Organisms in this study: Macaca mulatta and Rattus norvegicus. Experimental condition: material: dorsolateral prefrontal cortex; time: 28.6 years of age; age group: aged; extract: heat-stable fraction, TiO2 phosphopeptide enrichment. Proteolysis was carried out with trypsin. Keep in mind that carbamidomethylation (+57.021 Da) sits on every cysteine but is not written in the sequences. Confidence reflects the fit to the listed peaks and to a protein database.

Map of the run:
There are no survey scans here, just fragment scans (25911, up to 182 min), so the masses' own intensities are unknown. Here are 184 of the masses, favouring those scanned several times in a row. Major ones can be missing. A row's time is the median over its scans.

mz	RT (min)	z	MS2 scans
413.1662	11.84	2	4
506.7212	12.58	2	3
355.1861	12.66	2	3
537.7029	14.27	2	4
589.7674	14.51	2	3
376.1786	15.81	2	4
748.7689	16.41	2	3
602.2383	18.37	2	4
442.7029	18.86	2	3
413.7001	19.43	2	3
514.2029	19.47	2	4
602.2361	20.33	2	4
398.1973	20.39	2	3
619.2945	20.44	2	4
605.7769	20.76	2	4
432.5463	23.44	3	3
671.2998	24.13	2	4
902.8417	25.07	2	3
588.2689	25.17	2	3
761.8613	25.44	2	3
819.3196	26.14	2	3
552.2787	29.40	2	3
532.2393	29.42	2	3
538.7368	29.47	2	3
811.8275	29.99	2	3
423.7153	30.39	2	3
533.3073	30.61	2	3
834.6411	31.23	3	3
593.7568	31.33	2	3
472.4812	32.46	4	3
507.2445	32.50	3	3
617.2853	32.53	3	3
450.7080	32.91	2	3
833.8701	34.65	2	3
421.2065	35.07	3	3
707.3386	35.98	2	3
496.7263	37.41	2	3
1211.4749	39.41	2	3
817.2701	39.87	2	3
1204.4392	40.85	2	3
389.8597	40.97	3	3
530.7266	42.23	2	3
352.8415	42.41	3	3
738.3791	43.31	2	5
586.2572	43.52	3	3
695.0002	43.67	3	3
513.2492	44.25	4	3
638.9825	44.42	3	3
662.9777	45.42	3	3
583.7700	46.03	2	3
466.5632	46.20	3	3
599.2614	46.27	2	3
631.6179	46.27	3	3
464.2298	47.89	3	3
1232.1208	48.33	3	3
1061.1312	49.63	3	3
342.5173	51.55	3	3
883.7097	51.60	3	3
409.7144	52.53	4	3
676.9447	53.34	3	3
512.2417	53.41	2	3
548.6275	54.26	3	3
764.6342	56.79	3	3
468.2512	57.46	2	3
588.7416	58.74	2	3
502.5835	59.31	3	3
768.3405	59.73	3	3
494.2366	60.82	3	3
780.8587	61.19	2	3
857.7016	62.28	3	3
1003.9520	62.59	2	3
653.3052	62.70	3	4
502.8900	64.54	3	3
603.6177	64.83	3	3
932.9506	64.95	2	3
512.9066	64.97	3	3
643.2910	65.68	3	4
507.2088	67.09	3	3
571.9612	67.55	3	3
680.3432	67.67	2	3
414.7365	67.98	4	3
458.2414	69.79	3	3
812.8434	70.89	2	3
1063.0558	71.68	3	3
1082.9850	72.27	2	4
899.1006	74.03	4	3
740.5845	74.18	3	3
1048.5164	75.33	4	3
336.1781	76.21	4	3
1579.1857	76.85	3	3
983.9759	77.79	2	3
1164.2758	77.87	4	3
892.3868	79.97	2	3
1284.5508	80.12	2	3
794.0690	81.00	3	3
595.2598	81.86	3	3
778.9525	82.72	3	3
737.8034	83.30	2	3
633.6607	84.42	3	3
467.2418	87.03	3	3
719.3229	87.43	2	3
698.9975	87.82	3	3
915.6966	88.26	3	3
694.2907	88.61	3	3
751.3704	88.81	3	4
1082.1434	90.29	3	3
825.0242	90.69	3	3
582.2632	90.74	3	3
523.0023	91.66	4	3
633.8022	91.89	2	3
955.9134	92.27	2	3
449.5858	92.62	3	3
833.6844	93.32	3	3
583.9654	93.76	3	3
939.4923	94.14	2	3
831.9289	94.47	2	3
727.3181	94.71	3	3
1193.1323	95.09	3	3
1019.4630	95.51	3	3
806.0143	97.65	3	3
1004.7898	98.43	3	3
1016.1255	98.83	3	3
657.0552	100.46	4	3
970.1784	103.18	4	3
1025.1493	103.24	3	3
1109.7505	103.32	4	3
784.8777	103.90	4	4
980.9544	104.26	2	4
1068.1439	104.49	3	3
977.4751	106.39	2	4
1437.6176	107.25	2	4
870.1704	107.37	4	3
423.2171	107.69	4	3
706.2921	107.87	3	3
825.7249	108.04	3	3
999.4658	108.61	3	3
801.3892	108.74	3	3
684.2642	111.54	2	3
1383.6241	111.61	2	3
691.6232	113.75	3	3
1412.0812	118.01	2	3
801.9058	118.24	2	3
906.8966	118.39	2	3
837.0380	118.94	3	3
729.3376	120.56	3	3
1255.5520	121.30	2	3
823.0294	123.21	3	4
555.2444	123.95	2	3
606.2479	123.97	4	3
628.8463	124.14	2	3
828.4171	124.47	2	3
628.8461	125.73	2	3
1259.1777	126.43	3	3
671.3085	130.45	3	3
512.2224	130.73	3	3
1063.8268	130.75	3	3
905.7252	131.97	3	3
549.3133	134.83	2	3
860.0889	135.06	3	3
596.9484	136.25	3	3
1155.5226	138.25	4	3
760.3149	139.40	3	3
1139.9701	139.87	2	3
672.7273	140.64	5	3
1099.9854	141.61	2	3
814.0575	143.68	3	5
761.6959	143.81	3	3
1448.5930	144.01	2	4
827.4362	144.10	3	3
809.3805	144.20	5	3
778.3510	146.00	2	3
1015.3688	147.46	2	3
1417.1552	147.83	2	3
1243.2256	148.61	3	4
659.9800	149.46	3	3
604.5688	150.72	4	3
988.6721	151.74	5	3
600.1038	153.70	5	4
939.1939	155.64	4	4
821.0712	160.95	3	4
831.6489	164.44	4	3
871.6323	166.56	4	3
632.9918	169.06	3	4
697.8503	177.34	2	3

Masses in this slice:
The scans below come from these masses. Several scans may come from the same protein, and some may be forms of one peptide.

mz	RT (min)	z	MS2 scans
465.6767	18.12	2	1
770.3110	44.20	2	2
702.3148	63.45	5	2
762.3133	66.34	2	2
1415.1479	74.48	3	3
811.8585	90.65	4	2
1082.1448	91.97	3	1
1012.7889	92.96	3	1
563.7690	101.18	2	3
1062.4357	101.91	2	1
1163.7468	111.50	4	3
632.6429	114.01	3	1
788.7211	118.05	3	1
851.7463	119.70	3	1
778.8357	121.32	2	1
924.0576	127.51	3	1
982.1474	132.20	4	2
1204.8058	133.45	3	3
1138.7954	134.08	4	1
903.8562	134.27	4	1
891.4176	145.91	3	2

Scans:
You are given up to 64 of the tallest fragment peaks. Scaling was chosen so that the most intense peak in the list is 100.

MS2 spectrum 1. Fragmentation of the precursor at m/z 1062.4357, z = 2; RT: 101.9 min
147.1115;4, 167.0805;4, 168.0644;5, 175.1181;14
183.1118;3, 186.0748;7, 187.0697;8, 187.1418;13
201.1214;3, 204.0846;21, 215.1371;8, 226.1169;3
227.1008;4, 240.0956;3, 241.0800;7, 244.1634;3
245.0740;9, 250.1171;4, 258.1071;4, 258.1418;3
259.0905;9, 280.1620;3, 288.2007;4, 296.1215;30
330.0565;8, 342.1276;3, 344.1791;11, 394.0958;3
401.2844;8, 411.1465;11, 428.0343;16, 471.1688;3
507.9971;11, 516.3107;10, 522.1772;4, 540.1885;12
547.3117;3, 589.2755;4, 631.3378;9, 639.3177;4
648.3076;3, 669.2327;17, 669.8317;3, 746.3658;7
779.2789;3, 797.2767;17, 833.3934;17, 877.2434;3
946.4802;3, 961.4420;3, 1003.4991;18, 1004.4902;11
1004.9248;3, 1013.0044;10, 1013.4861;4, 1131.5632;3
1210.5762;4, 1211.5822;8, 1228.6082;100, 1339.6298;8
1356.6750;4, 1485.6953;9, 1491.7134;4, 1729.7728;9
Ion assignments:
175.1181,y_1
288.2007,y_2
401.2844,y_3
516.3107,y_4
631.3378,y_5
746.3658,y_6
833.3934,y_7
946.4802,y_8
1003.4991,y_9
1131.5632,y_10
1228.6082,y_11
1356.6750,y_12
1485.6953,y_13
1729.7728,y_15
394.0958,b_3
1211.5822,y_11-NH3
1339.6298,y_12-NH3
669.8317,y_12-H2O 2+
167.0805,b_2-H3PO4
296.1215,b_3-H3PO4
411.1465,b_4-H3PO4
540.1885,b_5-H3PO4
669.2327,b_6-H3PO4
183.1118,int. LS-H2O
201.1214,int. LS
226.1169,int. QP
227.1008,int. PE
240.0956,int. EQ-H2O
241.0800,int. EE-H2O
245.0740,int. ED
258.1071,int. EQ
258.1418,int. GLS
259.0905,int. EE
342.1276,int. PED
471.1688,int. PEDE
Matches:
- S(+79.97)PEDEEQPQGLSDDDILR with an M+1 precursor (0.99)
Source protein: E3 ligase CCCH-type zinc finger domain-containing protein (EGK_13101, G7NPH6)

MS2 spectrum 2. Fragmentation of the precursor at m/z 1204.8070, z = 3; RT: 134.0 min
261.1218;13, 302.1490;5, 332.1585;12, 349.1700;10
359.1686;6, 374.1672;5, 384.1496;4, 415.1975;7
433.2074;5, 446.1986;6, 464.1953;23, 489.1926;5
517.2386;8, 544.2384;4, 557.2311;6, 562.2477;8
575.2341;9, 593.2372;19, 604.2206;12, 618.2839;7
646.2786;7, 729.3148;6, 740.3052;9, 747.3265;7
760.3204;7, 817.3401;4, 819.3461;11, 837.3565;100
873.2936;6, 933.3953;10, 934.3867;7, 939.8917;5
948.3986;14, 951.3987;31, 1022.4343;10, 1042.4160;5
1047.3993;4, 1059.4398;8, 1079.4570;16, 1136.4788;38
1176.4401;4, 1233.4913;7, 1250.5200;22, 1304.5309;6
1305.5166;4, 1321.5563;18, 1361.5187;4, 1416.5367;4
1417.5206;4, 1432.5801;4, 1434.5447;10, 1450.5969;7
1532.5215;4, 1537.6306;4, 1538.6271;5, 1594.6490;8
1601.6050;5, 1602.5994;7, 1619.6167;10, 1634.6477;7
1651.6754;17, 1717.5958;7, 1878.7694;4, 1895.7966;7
Ion assignments:
349.1700,y_3
464.1953,y_4
593.2372,y_5
740.3052,y_6
837.3565,y_7
951.3987,y_8
1022.4343,y_9
1079.4570,y_10
1136.4788,y_11
1250.5200,y_12
1321.5563,y_13
1450.5969,y_14
1537.6306,y_15
1594.6490,y_16
1651.6754,y_17
1895.7966,y_19
948.3986,y_19 2+
446.1986,b_4
517.2386,b_5
618.2839,b_6
747.3265,b_7
933.3953,b_8
1717.5958,b_15
819.3461,y_7-H2O
1233.4913,y_12-NH3
1304.5309,y_13-NH3
1432.5801,y_14-H2O
760.3204,y_15-H2O 2+
1634.6477,y_17-NH3
817.3401,y_17-H2O 2+
1878.7694,y_19-NH3
939.8917,y_19-NH3 2+
729.3148,b_7-H2O
1361.5187,b_12-H3PO4
1619.6167,b_15-H3PO4
261.1218,int. PY
302.1490,int. PFG
332.1585,int. PYA
359.1686,int. NPF
374.1672,int. PFE
433.2074,int. PYAT
489.1926,int. PFED
562.2477,int. PYATE
604.2206,int. PFEDD
1538.6271,y_15 M+1
Matches:
- GQPYATEWS(+79.97)DDESGNPFGGSEANGGANPFEDDSK (0.65)
- GQPYATEWSDDES(+79.97)GNPFGGSEANGGANPFEDDSK (0.30)
The fragments leave the site open.
Source protein: Protein kinase C and casein kinase substrate in neurons protein 1 (PACSIN1, G7MRS0)

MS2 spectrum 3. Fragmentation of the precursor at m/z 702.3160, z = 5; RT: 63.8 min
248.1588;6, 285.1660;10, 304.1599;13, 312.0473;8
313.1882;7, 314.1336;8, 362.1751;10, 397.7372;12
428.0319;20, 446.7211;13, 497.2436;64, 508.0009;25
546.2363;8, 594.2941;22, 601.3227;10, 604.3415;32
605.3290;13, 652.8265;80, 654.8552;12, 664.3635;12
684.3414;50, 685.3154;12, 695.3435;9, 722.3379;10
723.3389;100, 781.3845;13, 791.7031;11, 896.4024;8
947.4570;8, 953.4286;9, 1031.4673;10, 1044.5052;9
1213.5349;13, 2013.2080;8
Ion assignments:
304.1599,y_2
684.3414,y_6
781.3845,y_7
285.1660,b_3
497.2436,b_5
594.2941,b_6
723.3389,b_7
362.1751,b_7 2+
896.4024,b_17 2+
947.4570,y_9-H3PO4
1044.5052,y_10-H3PO4
695.3435,a_7
313.1882,int. PSK
314.1336,int. EPS
Matches:
- AGRPDPEPSEPSKEGQESSDRQPPS(+79.97)PPGPEER with an M+1 precursor (0.90)
Source protein: Capping protein inhibiting regulator of actin dynamics (CRACD, A0A1D5R6L4)

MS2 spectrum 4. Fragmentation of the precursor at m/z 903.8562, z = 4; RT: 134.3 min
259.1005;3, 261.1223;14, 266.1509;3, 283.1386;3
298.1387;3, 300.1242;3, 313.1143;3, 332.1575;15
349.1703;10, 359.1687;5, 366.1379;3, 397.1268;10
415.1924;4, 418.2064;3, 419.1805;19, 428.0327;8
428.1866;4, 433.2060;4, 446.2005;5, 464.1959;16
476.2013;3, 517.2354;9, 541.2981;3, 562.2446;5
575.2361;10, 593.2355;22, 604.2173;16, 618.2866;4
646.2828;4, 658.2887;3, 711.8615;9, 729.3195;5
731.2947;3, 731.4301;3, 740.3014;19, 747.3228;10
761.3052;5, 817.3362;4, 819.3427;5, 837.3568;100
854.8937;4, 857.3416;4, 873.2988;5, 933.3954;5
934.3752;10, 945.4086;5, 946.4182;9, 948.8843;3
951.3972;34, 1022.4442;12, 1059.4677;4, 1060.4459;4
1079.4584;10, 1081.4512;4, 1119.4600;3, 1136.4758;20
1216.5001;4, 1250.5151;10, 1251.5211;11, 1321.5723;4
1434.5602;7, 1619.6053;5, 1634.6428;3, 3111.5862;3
Ion assignments:
349.1703,y_3
464.1959,y_4
593.2355,y_5
740.3014,y_6
837.3568,y_7
419.1805,y_7 2+
951.3972,y_8
476.2013,y_8 2+
1022.4442,y_9
1079.4584,y_10
1136.4758,y_11
1250.5151,y_12
1321.5723,y_13
283.1386,b_3
446.2005,b_4
517.2354,b_5
618.2866,b_6
747.3228,b_7
933.3954,b_8
575.2361,y_5-H2O
819.3427,y_7-H2O
934.3752,y_8-NH3
1119.4600,y_11-NH3
817.3362,y_17-H3PO4 2+
428.1866,b_4-H2O
729.3195,b_7-H2O
1619.6053,b_15-H2O
418.2064,a_4
259.1005,int. SGN
261.1223,int. PY
332.1575,int. PYA
359.1687,int. NPF
433.2060,int. PYAT
562.2446,int. PYATE
604.2173,int. PFEDD
1251.5211,y_12 M+1
Matches:
- GQPYATEWSDDESGNPFGGS(+79.97)EANGGANPFEDDSK (0.40)
- GQPYATEWSDDES(+79.97)GNPFGGSEANGGANPFEDDSK (0.35)
- GQPYATEWS(+79.97)DDESGNPFGGSEANGGANPFEDDSK (0.20)
The fragments leave the site open.
Source protein: Protein kinase C and casein kinase substrate in neurons protein 1 (PACSIN1, G7MRS0)

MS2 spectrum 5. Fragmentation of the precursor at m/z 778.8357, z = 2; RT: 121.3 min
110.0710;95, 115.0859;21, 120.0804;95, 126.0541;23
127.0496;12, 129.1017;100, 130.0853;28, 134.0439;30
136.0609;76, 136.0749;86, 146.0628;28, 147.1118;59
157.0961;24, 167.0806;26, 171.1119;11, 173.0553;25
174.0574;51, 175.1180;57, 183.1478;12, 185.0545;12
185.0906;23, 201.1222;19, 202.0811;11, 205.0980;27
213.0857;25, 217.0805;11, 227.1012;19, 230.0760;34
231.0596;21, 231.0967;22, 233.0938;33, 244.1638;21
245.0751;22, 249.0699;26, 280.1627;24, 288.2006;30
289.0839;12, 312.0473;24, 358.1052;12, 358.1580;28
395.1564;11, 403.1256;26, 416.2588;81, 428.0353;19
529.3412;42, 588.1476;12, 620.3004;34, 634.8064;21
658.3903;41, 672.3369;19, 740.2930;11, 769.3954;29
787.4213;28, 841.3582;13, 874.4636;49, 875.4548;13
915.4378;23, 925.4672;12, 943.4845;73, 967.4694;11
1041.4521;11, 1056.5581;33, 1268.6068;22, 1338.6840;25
Ion assignments:
175.1180,y_1
288.2006,y_2
416.2588,y_3
529.3412,y_4
658.3903,y_5
787.4213,y_6
874.4636,y_7
1041.4521,y_8
174.0574,b_1
289.0839,b_2
403.1256,b_3
943.4845,y_8-H3PO4
1056.5581,y_9-H3PO4
146.0628,a_1
Matches:
- (+42.01)-MDNLS(+79.97)SEEIQLR (0.95)
Source protein: Synaptosomal-associated protein (EGK_17405, A0A8J8Y055)

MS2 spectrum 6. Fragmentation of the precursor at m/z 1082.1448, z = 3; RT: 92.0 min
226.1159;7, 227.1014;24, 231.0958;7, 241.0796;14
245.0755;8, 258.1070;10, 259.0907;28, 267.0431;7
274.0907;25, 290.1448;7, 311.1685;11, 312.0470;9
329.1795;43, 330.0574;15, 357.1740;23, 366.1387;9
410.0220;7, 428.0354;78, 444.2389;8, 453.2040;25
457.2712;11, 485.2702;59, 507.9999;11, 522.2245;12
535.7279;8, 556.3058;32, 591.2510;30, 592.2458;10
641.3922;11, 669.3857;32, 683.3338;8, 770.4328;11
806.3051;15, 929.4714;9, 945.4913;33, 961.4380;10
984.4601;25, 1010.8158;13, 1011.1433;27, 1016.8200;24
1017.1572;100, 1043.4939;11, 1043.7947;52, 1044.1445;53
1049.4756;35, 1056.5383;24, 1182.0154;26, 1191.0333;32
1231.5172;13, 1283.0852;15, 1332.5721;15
Ion assignments:
290.1448,y_2
453.2040,y_3
806.3051,y_6
329.1795,b_3
485.2702,b_5
556.3058,b_6
669.3857,b_7
770.4328,b_8
522.2245,y_4-H3PO4
311.1685,b_3-H2O
457.2712,a_5
641.3922,a_7
1049.4756,precursor-H3PO4 3+
258.1070,int. AEG
357.1740,int. AEGV
Matches:
- KAEGVALTNATGAVESTSQAGDRGS(+79.97)VSS(+79.97)YDR (0.25)
- KAEGVALTNATGAVESTS(+79.97)QAGDRGSVSS(+79.97)YDR (0.15)
- KAEGVALTNATGAVES(+79.97)TSQAGDRGSVSS(+79.97)YDR (0.15)
- KAEGVALTNATGAVESTSQAGDRGSVS(+79.97)S(+79.97)YDR (0.10)
The fragments leave the site open.
Source protein: Protein kinase C and casein kinase substrate in neurons protein 1 (PACSIN1, G7MRS0), if the peptide is right

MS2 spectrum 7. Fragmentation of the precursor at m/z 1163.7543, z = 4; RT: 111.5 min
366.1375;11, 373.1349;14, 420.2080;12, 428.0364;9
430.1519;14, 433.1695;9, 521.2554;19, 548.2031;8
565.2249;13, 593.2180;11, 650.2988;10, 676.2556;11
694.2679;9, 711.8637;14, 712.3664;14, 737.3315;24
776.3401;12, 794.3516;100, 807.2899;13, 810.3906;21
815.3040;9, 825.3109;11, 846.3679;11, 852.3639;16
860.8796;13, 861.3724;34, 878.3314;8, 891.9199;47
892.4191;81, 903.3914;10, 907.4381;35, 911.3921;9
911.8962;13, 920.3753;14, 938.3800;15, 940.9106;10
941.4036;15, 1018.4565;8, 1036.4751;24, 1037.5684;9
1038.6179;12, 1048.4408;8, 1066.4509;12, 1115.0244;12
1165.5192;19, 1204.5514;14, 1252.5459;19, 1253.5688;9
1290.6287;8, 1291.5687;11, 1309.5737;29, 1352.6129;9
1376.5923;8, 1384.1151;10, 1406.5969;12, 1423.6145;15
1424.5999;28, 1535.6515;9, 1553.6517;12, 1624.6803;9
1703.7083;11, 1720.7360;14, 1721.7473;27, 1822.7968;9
Ion assignments: -
Matches: unidentified

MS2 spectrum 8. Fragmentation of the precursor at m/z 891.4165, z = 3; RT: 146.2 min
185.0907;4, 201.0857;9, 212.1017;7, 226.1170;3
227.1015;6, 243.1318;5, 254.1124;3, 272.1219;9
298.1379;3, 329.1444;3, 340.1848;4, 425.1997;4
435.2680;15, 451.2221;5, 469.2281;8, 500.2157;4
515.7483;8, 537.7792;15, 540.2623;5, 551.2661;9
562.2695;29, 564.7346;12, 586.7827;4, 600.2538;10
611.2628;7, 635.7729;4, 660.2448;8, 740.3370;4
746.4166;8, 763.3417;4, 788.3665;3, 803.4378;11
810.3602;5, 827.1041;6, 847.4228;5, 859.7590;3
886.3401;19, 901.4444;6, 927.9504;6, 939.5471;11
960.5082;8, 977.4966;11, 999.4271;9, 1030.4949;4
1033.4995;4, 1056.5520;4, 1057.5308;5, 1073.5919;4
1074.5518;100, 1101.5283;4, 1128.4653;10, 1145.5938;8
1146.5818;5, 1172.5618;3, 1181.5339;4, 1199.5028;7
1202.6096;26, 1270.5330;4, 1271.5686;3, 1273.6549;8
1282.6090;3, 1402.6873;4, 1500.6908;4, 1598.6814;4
Ion assignments:
435.2680,y_3
746.4166,y_6
803.4378,y_7
977.4966,y_9
1074.5518,y_10
537.7792,y_10 2+
1145.5938,y_11
1202.6096,y_12
1273.6549,y_13
1402.6873,y_14
660.2448,b_5
886.3401,b_7
999.4271,b_8
500.2157,b_8 2+
1128.4653,b_9
564.7346,b_9 2+
1199.5028,b_10
600.2538,b_10 2+
1270.5330,b_11
635.7729,b_11 2+
1598.6814,b_15
1056.5520,y_10-H2O
1057.5308,y_10-NH3
562.2695,b_5-H3PO4
788.3665,b_7-H3PO4
901.4444,b_8-H3PO4
451.2221,b_8-H3PO4 2+
1030.4949,b_9-H3PO4
515.7483,b_9-H3PO4 2+
1101.5283,b_10-H3PO4
551.2661,b_10-H3PO4 2+
1172.5618,b_11-H3PO4
586.7827,b_11-H3PO4 2+
1500.6908,b_15-H3PO4
185.0907,int. PS
201.0857,int. EA
226.1170,int. GAP
227.1015,int. PE
243.1318,int. EL
254.1124,int. EAA-H2O
272.1219,int. EAA
329.1444,int. AEAG
340.1848,int. LPE
469.2281,int. PELE
540.2623,int. PELEA
Matches:
- HQNS(+79.97)LPELEAAEAGAPSSGPVDLFR (0.99)
Source protein: Leukocyte receptor cluster member 1 (LENG1, F6Y308)

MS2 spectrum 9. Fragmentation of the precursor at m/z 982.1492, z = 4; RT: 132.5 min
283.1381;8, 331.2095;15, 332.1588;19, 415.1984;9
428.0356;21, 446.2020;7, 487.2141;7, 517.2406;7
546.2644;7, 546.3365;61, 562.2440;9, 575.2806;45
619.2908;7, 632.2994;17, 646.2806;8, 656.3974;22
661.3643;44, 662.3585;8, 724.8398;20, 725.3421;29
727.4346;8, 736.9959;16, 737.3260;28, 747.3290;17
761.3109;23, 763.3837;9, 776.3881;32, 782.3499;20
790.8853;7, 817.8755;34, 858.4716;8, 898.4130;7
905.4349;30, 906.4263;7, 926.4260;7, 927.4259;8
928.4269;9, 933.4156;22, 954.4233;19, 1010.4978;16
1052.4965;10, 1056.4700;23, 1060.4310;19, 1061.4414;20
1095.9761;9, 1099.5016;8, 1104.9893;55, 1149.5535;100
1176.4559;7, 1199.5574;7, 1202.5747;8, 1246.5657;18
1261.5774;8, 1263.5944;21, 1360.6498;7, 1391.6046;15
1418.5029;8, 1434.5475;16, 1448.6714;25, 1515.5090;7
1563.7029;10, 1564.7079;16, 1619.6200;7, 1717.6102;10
Ion assignments:
331.2095,y_3
546.3365,y_5
661.3643,y_6
776.3881,y_7
905.4349,y_8
1052.4965,y_9
1149.5535,y_10
575.2806,y_10 2+
1263.5944,y_11
632.2994,y_11 2+
1448.6714,y_14
724.8398,y_14 2+
1563.7029,y_15
782.3499,y_15 2+
817.8755,y_16 2+
1060.4310,y_30 3+
283.1381,b_3
446.2020,b_4
517.2406,b_5
747.3290,b_7
933.4156,b_8
1246.5657,y_11-NH3
1095.9761,y_22-H3PO4 2+
1619.6200,b_15-H2O
332.1588,int. PYA
725.3421,y_14 2+ M+1
1564.7079,y_15 M+1
Matches:
- GQPYATEWSDDESGNPFGGS(+79.97)EAN(+0.98)GGANPFEDDSKGVR (0.90)
Source protein: Protein kinase C and casein kinase substrate in neurons protein 1 (PACSIN1, G7MRS0)

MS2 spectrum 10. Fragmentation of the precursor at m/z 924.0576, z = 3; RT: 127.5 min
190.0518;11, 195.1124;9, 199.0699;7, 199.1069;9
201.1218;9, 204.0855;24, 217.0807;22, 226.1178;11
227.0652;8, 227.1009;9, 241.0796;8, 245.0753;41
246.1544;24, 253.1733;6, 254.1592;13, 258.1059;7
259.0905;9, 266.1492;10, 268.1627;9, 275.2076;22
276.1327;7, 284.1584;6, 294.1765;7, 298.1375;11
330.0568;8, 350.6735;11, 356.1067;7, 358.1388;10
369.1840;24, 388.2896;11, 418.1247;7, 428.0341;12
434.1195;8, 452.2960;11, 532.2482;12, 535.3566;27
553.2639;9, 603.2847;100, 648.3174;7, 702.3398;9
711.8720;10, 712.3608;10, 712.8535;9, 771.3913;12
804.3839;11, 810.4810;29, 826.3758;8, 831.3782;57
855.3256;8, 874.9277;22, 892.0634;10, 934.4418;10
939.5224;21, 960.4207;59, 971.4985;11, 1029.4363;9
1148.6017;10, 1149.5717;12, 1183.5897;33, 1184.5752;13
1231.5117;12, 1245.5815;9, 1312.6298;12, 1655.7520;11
Ion assignments:
275.2076,y_2
388.2896,y_3
535.3566,y_4
810.4810,y_6
939.5224,y_7
1183.5897,y_9
1312.6298,y_10
254.1592,b_2
369.1840,b_3
532.2482,b_4
603.2847,b_5
350.6735,b_6 2+
831.3782,b_7
960.4207,b_8
1029.4363,b_9-H2O
199.0699,int. ES-H2O
217.0807,int. ES
227.0652,int. DE-H2O
241.0796,int. EE-H2O
245.0753,int. DE
259.0905,int. EE
276.1327,int. FQ
358.1388,int. PME
Matches:
- RPDYAPMESS(+79.97)DEEDEEFQFIKK (0.50)
- RPDYAPMES(+79.97)SDEEDEEFQFIKK (0.50)
The fragments leave the site open.
Source protein: Microfibril associated protein 1 (MFAP1, G7MX16)

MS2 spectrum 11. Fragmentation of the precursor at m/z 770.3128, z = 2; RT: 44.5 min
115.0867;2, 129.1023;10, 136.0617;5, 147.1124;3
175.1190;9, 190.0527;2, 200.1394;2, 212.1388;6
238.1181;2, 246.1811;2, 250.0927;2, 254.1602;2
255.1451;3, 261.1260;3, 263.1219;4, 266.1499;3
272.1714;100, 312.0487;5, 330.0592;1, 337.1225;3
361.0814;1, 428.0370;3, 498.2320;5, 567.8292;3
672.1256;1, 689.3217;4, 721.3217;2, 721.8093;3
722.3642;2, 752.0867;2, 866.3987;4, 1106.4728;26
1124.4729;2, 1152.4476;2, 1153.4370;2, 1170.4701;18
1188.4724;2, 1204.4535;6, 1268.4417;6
Ion assignments:
175.1190,y_1
272.1714,y_2
190.0527,b_1
1268.4417,b_10
254.1602,y_2-H2O
255.1451,y_2-NH3
1170.4701,b_10-H3PO4
1204.4535,b_10-CH4SO
721.3217,precursor-H3PO4 2+
498.2320,int. PERD
Matches:
- (+42.01)-M(+15.99)DVAES(+79.97)PERDPR (0.90)
Source protein: E3 ligase CCCH-type zinc finger domain-containing protein (EGK_13101, G7NPH6)

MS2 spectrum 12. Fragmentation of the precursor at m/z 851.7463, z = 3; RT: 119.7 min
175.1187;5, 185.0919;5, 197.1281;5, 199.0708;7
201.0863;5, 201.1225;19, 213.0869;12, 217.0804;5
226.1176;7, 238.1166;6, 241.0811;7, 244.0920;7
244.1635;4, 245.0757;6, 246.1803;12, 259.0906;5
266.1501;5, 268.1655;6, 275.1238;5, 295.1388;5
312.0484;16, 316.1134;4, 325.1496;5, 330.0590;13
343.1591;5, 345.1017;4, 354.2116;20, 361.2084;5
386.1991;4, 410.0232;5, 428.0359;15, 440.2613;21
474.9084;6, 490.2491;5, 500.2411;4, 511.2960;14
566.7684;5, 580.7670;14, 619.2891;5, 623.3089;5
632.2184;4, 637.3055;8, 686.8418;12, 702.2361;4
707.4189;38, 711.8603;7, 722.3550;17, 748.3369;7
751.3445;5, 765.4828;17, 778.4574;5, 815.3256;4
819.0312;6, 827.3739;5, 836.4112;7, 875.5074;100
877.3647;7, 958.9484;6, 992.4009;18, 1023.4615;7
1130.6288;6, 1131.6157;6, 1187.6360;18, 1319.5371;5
Ion assignments:
175.1187,y_1
440.2613,y_4
511.2960,y_5
707.4189,y_7
354.2116,y_7 2+
778.4574,y_8
875.5074,y_9
1130.6288,y_12
1187.6360,y_13
266.1501,int. PAP
268.1655,int. APV
343.1591,int. TGPS
Matches:
- S(+79.97)KSFDYGSLSLTGPSAPAPVAPPAR (0.25)
- SKSFDYGSLS(+79.97)LTGPSAPAPVAPPAR (0.20)
- SKSFDY(+79.97)GSLSLTGPSAPAPVAPPAR (0.15)
- SKSFDYGS(+79.97)LSLTGPSAPAPVAPPAR (0.15)
The fragments leave the site open.
Source protein: Transcription factor HIVEP3 (EGK_00631, G7MGC0), if the peptide is right

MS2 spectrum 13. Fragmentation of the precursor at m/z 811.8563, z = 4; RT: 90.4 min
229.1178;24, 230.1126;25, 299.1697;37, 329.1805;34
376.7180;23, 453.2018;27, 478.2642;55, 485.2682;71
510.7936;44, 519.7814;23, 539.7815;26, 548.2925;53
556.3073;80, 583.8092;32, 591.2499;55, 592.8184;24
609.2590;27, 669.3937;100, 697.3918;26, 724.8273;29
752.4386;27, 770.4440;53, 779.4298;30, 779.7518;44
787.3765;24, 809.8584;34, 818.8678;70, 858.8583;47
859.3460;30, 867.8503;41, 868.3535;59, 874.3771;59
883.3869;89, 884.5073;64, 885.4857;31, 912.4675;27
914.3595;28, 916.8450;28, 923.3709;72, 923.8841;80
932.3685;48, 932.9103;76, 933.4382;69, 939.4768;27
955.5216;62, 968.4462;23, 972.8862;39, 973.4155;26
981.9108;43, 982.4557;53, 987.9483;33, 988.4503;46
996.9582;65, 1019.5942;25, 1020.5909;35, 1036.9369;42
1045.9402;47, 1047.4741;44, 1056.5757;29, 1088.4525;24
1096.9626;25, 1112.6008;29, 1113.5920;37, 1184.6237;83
Ion assignments:
453.2018,y_3
916.8450,y_16 2+
859.3460,y_24 3+
329.1805,b_3
485.2682,b_5
556.3073,b_6
669.3937,b_7
770.4440,b_8
955.5216,b_10
478.2642,b_10 2+
1056.5757,b_11
1113.5920,b_12
1184.6237,b_13
592.8184,b_13 2+
609.2590,y_5-H3PO4
1088.4525,y_9-H3PO4
867.8503,y_16-H3PO4 2+
981.9108,y_18-H3PO4 2+
1045.9402,y_20-H3PO4 2+
752.4386,b_8-H2O
376.7180,b_8-H2O 2+
519.7814,b_11-H2O 2+
548.2925,b_12-H2O 2+
583.8092,b_13-H2O 2+
787.3765,precursor-H3PO4 4+
229.1178,int. VE
230.1126,int. ATG
868.3535,y_16-H3PO4 2+ M+1
Matches:
- KAEGVALTNATGAVESTSQAGDRGS(+79.97)VSS(+79.97)YDR (0.20)
- KAEGVALTNATGAVESTSQAGDRGS(+79.97)VS(+79.97)SYDR (0.20)
- KAEGVALTNATGAVESTS(+79.97)QAGDRGSVSS(+79.97)YDR (0.10)
- KAEGVALTNATGAVESTS(+79.97)QAGDRGSVS(+79.97)SYDR (0.10)
The fragments leave the site open.
Source protein: Protein kinase C and casein kinase substrate in neurons protein 1 (PACSIN1, G7MRS0), if the peptide is right

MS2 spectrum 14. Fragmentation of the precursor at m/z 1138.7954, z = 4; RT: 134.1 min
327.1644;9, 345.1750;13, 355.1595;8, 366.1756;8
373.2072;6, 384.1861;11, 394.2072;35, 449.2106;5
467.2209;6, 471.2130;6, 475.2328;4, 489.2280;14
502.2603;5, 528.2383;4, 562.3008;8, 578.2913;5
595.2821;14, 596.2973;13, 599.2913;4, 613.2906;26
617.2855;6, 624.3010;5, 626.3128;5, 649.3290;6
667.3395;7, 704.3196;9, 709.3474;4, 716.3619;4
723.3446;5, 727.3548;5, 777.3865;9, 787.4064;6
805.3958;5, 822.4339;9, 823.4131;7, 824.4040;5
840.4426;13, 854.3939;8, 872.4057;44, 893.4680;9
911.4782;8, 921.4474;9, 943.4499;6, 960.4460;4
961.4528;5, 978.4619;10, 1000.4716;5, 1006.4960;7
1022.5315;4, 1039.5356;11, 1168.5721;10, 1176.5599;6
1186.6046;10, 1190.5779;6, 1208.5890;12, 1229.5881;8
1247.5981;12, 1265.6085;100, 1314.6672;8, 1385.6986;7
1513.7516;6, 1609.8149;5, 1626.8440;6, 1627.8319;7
Ion assignments: -
Matches: no reliable match

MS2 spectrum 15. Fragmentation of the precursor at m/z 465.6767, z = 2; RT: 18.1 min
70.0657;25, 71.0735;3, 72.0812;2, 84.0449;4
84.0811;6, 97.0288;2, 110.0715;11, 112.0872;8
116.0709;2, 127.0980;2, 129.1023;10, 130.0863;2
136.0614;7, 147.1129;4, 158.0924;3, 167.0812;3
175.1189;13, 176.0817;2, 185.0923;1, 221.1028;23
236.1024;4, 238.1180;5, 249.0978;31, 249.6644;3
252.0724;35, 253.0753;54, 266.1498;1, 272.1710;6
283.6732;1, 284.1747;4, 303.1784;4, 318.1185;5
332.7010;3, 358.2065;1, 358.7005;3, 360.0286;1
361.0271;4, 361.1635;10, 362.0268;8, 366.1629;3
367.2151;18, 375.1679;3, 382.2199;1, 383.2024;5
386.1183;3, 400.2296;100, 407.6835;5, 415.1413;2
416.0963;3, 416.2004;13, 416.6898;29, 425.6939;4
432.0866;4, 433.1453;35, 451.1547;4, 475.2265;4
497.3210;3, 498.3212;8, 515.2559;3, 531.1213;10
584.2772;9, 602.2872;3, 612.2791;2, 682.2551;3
Ion assignments:
175.1189,y_1
303.1784,y_3
400.2296,y_4
515.2559,y_5
682.2551,y_6
249.0978,b_2
416.0963,b_3
531.1213,b_4
158.0924,y_1-NH3
382.2199,y_4-H2O
383.2024,y_4-NH3
584.2772,y_6-H3PO4
318.1185,b_3-H3PO4
433.1453,b_4-H3PO4
84.0449,a_1
221.1028,a_2
416.6898,precursor-H3PO4 2+
70.0657,immonium P
110.0715,immonium H
112.0872,immonium R-NH3
Matches:
- (-17.03)-QHS(+79.97)DPGAR (0.99)
Source protein: CACN subunit beta associated regulatory protein (CBARP, A0A1D5QX20)

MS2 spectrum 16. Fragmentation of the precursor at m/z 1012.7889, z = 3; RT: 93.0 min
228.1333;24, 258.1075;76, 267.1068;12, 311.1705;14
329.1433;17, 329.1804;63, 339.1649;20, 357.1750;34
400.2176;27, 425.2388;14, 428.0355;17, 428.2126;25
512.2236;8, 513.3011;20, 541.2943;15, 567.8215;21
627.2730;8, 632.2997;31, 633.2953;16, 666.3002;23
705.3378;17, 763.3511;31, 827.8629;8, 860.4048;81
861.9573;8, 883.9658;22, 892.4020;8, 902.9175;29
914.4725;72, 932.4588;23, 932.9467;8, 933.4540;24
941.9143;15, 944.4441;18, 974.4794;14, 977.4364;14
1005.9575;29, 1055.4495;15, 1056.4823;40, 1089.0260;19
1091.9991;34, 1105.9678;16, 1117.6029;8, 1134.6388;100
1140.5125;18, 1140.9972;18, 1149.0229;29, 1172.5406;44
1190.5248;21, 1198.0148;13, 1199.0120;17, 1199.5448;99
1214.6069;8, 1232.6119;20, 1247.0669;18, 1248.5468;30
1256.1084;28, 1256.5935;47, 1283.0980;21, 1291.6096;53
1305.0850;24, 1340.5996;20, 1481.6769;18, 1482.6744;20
Ion assignments:
627.2730,y_5
1140.9972,y_22 2+
1198.0148,y_23 2+
1248.5468,y_24 2+
1305.0850,y_25 2+
1340.5996,y_26 2+
258.1075,b_3
357.1750,b_4
428.2126,b_5
541.2943,b_6
827.8629,y_16-H3PO4 2+
892.4020,y_17-H3PO4 2+
941.9143,y_18-H3PO4 2+
977.4364,y_19-H3PO4 2+
1005.9575,y_20-H3PO4 2+
1056.4823,y_21-H3PO4 2+
1091.9991,y_22-H3PO4 2+
1149.0229,y_23-H3PO4 2+
1199.5448,y_24-H3PO4 2+
1256.1084,y_25-H3PO4 2+
1291.6096,y_26-H3PO4 2+
339.1649,b_4-H2O
329.1804,a_4
400.2176,a_5
513.3011,a_6
228.1333,int. GVA
Matches:
- AEGVALTNATGAVESTSQAGDRGS(+79.97)VSSYDR (0.45)
- AEGVALTNATGAVES(+79.97)TSQAGDRGSVSSYDR (0.20)
- AEGVALTNATGAVESTS(+79.97)QAGDRGSVSSYDR (0.15)
- AEGVALTNATGAVEST(+79.97)SQAGDRGSVSSYDR (0.10)
The fragments leave the site open.
Source protein: Protein kinase C and casein kinase substrate in neurons protein 1 (PACSIN1, G7MRS0)

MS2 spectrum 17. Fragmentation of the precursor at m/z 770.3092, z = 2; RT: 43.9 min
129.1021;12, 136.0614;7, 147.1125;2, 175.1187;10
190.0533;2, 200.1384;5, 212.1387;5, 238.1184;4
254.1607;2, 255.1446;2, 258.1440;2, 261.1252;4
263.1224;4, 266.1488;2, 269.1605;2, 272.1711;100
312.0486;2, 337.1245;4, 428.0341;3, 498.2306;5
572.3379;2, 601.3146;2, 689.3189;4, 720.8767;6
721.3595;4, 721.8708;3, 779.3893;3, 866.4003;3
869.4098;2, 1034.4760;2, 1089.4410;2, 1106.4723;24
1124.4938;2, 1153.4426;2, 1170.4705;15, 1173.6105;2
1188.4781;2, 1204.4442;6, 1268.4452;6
Same precursor as scan 11. Recurring here: that scan's b_1, b_10, y_1 and y_2.
Ion assignments:
175.1187,y_1
272.1711,y_2
190.0533,b_1
1268.4452,b_10
254.1607,y_2-H2O
255.1446,y_2-NH3
1170.4705,b_10-H3PO4
1204.4442,b_10-CH4SO
498.2306,int. PERD
Matches:
- (+42.01)-M(+15.99)DVAES(+79.97)PERDPR (0.90)
Source protein: E3 ligase CCCH-type zinc finger domain-containing protein (EGK_13101, G7NPH6)

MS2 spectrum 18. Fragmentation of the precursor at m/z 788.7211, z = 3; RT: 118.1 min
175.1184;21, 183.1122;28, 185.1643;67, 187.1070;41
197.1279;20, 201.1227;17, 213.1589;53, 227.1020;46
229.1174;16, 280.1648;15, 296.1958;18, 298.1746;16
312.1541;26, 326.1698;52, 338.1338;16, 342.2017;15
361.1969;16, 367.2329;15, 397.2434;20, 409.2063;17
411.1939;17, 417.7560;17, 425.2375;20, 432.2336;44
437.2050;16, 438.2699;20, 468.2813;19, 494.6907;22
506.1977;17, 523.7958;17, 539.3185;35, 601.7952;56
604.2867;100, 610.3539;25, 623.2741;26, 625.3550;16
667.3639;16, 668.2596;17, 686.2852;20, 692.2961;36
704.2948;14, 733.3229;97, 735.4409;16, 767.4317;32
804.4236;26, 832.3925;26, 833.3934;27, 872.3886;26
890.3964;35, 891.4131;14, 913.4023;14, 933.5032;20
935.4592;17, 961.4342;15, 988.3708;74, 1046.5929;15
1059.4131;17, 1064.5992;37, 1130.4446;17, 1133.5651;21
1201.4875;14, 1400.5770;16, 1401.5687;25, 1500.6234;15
Ion assignments:
187.1070,y_2
411.1939,y_4
623.2741,y_6
988.3708,y_9
494.6907,y_9 2+
1059.4131,y_10
1130.4446,y_11
1201.4875,y_12
201.1227,b_2
625.3550,b_6
767.4317,b_8
1064.5992,b_11
692.2961,y_7-H3PO4
890.3964,y_9-H3PO4
961.4342,y_10-H3PO4
601.7952,y_13-H3PO4 2+
183.1122,b_2-H2O
312.1541,b_3-H2O
409.2063,b_4-H2O
933.5032,b_10-H2O
1046.5929,b_11-H2O
280.1648,int. PSL-H2O
296.1958,int. PVV
298.1746,int. PSL
326.1698,int. EPV
367.2329,int. PVVA
397.2434,int. PSLV
425.2375,int. EPVV
438.2699,int. PVVAA
468.2813,int. PSLVA
539.3185,int. PSLVAA
Matches:
- LSEPVVAAPSLVAAAPTS(+79.97)PDHSPA (0.95)
Source protein: CACN subunit beta associated regulatory protein (CBARP, A0A1D5QX20)

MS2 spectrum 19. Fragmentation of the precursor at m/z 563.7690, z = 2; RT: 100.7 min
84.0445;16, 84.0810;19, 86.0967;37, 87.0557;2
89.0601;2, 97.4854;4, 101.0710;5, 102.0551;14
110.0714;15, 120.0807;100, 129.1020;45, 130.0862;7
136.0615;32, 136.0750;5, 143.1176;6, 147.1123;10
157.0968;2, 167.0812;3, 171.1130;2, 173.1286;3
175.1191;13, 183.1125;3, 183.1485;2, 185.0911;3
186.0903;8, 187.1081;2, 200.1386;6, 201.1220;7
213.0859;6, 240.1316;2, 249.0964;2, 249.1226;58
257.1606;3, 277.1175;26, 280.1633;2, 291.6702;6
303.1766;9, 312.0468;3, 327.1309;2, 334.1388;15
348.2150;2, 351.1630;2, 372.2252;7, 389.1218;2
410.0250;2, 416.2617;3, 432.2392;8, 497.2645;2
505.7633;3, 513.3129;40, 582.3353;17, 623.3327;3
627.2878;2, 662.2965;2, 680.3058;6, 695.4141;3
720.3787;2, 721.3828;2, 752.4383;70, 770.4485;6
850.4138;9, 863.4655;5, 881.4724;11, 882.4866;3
Ion assignments:
175.1191,y_1
303.1766,y_2
416.2617,y_3
513.3129,y_4
257.1606,y_4 2+
680.3058,y_5
850.4138,y_7
277.1175,b_2
334.1388,b_3
582.3353,y_5-H3PO4
662.2965,y_5-H2O
291.6702,y_5-H3PO4 2+
695.4141,y_6-H3PO4
348.2150,y_6-H3PO4 2+
752.4383,y_7-H3PO4
881.4724,y_8-H3PO4
249.1226,a_2
143.1176,int. GL-CO
171.1130,int. GL
84.0445,immonium E-H2O
86.0967,immonium L/I
101.0710,immonium Q
102.0551,immonium E
120.0807,immonium F
Matches:
- FEGLS(+79.97)PLQR (0.99)
Source protein: BolA-like protein 1 (BOLA1, F7FGU2)

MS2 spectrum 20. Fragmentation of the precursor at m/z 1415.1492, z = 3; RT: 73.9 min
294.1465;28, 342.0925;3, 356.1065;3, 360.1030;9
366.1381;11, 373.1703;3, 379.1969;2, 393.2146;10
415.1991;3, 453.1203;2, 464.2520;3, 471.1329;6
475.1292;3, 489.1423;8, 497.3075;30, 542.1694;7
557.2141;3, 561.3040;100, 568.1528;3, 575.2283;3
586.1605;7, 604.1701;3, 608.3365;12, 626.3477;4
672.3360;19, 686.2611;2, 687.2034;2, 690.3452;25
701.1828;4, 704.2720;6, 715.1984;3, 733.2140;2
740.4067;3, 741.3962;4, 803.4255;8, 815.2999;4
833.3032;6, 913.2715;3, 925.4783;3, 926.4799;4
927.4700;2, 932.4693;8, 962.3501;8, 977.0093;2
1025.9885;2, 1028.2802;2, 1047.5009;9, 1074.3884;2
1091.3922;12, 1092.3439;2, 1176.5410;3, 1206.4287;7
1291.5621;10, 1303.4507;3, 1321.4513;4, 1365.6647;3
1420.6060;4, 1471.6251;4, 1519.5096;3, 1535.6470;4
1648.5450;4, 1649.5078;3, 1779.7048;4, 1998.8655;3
Ion assignments:
294.1465,y_2
393.2146,y_3
464.2520,y_4
561.3040,y_5
690.3452,y_6
803.4255,y_7
932.4693,y_8
1047.5009,y_9
1176.5410,y_10
1291.5621,y_11
1420.6060,y_12
1535.6470,y_13
1779.7048,y_15
1519.5096,y_25 2+
373.1703,b_3
575.2283,b_5
704.2720,b_6
833.3032,b_7
962.3501,b_8
1091.3922,b_9
1206.4287,b_10
1321.4513,b_11
497.3075,y_5-CH4SO
626.3477,y_6-CH4SO
672.3360,y_6-H2O
557.2141,b_5-H2O
686.2611,b_6-H2O
815.2999,b_7-H2O
1303.4507,b_11-H2O
1648.5450,b_14-H3PO4
342.0925,int. EDD-H2O
360.1030,int. EDD
415.1991,int. PAVM(+15.99)
475.1292,int. DDED
489.1423,int. EEDD
Matches:
- KEDSDEEEEDDS(+79.97)EEDDEDDEDEDEDEDEIEPAVM(+15.99)K (0.99)
Source protein: Nucleolin (NCL, H9H3Z4)

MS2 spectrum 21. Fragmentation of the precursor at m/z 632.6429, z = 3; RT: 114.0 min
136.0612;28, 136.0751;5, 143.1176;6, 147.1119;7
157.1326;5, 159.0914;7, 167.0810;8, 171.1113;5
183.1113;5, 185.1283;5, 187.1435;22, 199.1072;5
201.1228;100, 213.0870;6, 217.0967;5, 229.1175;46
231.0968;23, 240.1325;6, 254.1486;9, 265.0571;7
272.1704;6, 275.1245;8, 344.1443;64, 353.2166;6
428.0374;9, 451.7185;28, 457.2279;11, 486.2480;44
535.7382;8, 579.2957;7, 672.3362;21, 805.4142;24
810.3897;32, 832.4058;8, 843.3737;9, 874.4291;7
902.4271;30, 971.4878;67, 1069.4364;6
Ion assignments:
147.1119,y_1
805.4142,y_8
229.1175,b_2
344.1443,b_3
457.2279,b_4
874.4291,y_9-H3PO4
971.4878,y_10-H3PO4
486.2480,y_10-H3PO4 2+
579.2957,y_12-H3PO4 2+
201.1228,a_2
157.1326,int. LA-CO
185.1283,int. LA
265.0571,int. PS(+79.97)
Matches:
- DLDLLASVPS(+79.97)PSSSGSRK (0.90)
Source protein: Small ArfGAP2 (SMAP2, G7MGA8)

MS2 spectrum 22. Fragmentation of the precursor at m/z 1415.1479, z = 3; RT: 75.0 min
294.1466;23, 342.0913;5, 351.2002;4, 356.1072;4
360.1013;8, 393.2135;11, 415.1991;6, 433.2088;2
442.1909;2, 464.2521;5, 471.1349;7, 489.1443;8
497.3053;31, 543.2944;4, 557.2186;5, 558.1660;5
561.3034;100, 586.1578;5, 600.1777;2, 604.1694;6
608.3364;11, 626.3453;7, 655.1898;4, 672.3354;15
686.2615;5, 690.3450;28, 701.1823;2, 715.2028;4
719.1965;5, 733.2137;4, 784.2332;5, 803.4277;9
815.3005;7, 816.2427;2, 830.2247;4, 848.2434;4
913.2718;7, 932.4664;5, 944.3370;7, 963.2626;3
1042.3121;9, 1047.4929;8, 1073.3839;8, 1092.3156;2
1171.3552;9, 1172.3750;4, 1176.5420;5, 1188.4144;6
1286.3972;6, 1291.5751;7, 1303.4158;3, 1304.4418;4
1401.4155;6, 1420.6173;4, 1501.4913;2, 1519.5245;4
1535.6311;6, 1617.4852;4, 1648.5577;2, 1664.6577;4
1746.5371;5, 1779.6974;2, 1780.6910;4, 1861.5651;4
Same precursor as scan 20. A modification may sit on another residue here, which would move the fragments between the two sites. Shared peaks include that scan's y_7, y_8, y_9, y_10, y_11, y_12, y_13 and y_15.
Ion assignments:
294.1466,y_2
393.2135,y_3
464.2521,y_4
561.3034,y_5
690.3450,y_6
803.4277,y_7
932.4664,y_8
1047.4929,y_9
1176.5420,y_10
1291.5751,y_11
1420.6173,y_12
1535.6311,y_13
1664.6577,y_14
1779.6974,y_15
655.1898,b_5
784.2332,b_6
913.2718,b_7
1042.3121,b_8
1171.3552,b_9
1286.3972,b_10
1401.4155,b_11
1617.4852,b_13
1746.5371,b_14
1861.5651,b_15
497.3053,y_5-CH4SO
626.3453,y_6-CH4SO
672.3354,y_6-H2O
442.1909,b_4-H3PO4
557.2186,b_5-H3PO4
686.2615,b_6-H3PO4
815.3005,b_7-H3PO4
944.3370,b_8-H3PO4
1073.3839,b_9-H3PO4
1188.4144,b_10-H3PO4
1303.4158,b_11-H3PO4
1519.5245,b_13-H3PO4
1648.5577,b_14-H3PO4
342.0913,int. EDD-H2O
360.1013,int. EDD
415.1991,int. PAVM(+15.99)
489.1443,int. EEDD
1780.6910,y_15 M+1
Matches:
- KEDS(+79.97)DEEEEDDSEEDDEDDEDEDEDEDEIEPAVM(+15.99)K (0.99)
Source protein: Nucleolin (NCL, H9H3Z4)

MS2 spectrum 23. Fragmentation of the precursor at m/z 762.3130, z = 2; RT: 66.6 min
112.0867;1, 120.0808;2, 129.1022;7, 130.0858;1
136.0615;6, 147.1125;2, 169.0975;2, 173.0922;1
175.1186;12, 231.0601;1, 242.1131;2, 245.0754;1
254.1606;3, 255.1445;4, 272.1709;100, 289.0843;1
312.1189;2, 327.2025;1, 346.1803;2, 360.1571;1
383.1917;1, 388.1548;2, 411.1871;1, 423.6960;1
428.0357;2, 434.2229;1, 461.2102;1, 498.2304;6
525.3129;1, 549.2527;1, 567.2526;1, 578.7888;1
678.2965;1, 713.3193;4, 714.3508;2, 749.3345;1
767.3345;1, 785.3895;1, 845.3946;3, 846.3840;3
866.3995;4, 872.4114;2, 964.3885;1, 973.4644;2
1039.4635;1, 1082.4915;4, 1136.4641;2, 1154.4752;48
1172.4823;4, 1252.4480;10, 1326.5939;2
Relative to scan 17, this peptide measures about 15.99 Da lighter. Shared peaks include that scan's y_1 and y_2. Shifted by that mass: that scan's b_10 to 1252.4480.
Ion assignments:
175.1186,y_1
272.1709,y_2
1136.4641,y_9
289.0843,b_2
388.1548,b_3
1252.4480,b_10
254.1606,y_2-H2O
255.1445,y_2-NH3
1154.4752,b_10-H3PO4
360.1571,a_3
713.3193,precursor-H3PO4 2+
498.2304,int. PERD
112.0867,immonium R-NH3
Matches:
- (+42.01)-MDVAES(+79.97)PERDPR (0.90)
Source protein: E3 ligase CCCH-type zinc finger domain-containing protein (EGK_13101, G7NPH6)

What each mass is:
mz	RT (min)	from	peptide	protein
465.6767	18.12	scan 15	(-17.03)-QHS(+79.97)DPGAR	CBARP
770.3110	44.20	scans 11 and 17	(+42.01)-M(+15.99)DVAES(+79.97)PERDPR	E3 ligase CCCH-type zinc finger domain-containing protein (G7NPH6)
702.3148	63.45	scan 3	AGRPDPEPSEPSKEGQESSDRQPPS(+79.97)PPGPEER with an M+1 precursor	CRACD
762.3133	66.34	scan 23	(+42.01)-MDVAES(+79.97)PERDPR	E3 ligase CCCH-type zinc finger domain-containing protein (G7NPH6)
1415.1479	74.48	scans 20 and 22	KEDS(+79.97)DEEEEDDSEEDDEDDEDEDEDEDEIEPAVM(+15.99)K	NCL
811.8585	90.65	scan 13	KAEGVALTNATGAVESTSQAGDRGS(+79.97)VSS(+79.97)YDR (only a guess)	PACSIN1, if the peptide is right
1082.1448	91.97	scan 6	KAEGVALTNATGAVESTSQAGDRGS(+79.97)VSS(+79.97)YDR (only a guess)	PACSIN1, if the peptide is right
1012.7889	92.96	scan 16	AEGVALTNATGAVESTSQAGDRGS(+79.97)VSSYDR (site uncertain)	PACSIN1
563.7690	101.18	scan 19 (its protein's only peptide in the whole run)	FEGLS(+79.97)PLQR	BOLA1 (rests on one peptide)
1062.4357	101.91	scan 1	S(+79.97)PEDEEQPQGLSDDDILR with an M+1 precursor	E3 ligase CCCH-type zinc finger domain-containing protein (G7NPH6)
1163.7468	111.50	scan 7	unlabelled	-
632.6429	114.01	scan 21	DLDLLASVPS(+79.97)PSSSGSRK	SMAP2
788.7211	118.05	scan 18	LSEPVVAAPSLVAAAPTS(+79.97)PDHSPA	CBARP
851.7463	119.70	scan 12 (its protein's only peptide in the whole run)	S(+79.97)KSFDYGSLSLTGPSAPAPVAPPAR (only a guess)	Transcription factor HIVEP3 (G7MGC0), if the peptide is right (rests on one peptide)
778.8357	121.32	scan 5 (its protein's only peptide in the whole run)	(+42.01)-MDNLS(+79.97)SEEIQLR	Synaptosomal-associated protein (A0A8J8Y055) (rests on one peptide)
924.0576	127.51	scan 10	RPDYAPMESS(+79.97)DEEDEEFQFIKK (site uncertain)	MFAP1
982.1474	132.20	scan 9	GQPYATEWSDDESGNPFGGS(+79.97)EAN(+0.98)GGANPFEDDSKGVR	PACSIN1
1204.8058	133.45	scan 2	GQPYATEWS(+79.97)DDESGNPFGGSEANGGANPFEDDSK (site uncertain)	PACSIN1
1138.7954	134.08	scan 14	unlabelled	-
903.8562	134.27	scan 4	GQPYATEWSDDESGNPFGGS(+79.97)EANGGANPFEDDSK (site uncertain)	PACSIN1
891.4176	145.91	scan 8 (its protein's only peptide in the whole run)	HQNS(+79.97)LPELEAAEAGAPSSGPVDLFR	LENG1 (rests on one peptide)

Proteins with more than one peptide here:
- Scans 1, 11, 17 and 23: 2 peptides of E3 ligase CCCH-type zinc finger domain-containing protein (EGK_13101, G7NPH6). These scans cover residues 1-30 of its 976 residues.
- Scans 2, 4, 9 and 16: 3 peptides of Protein kinase C and casein kinase substrate in neurons protein 1 (PACSIN1, G7MRS0). These scans cover residues 323-389 of its 444 residues. Scans 6 and 13 may belong here too.
- Scans 15 and 18: 2 peptides of CACN subunit beta associated regulatory protein (CBARP, A0A1D5QX20). These scans cover residues 633-640 and 729-752 of its 752 residues.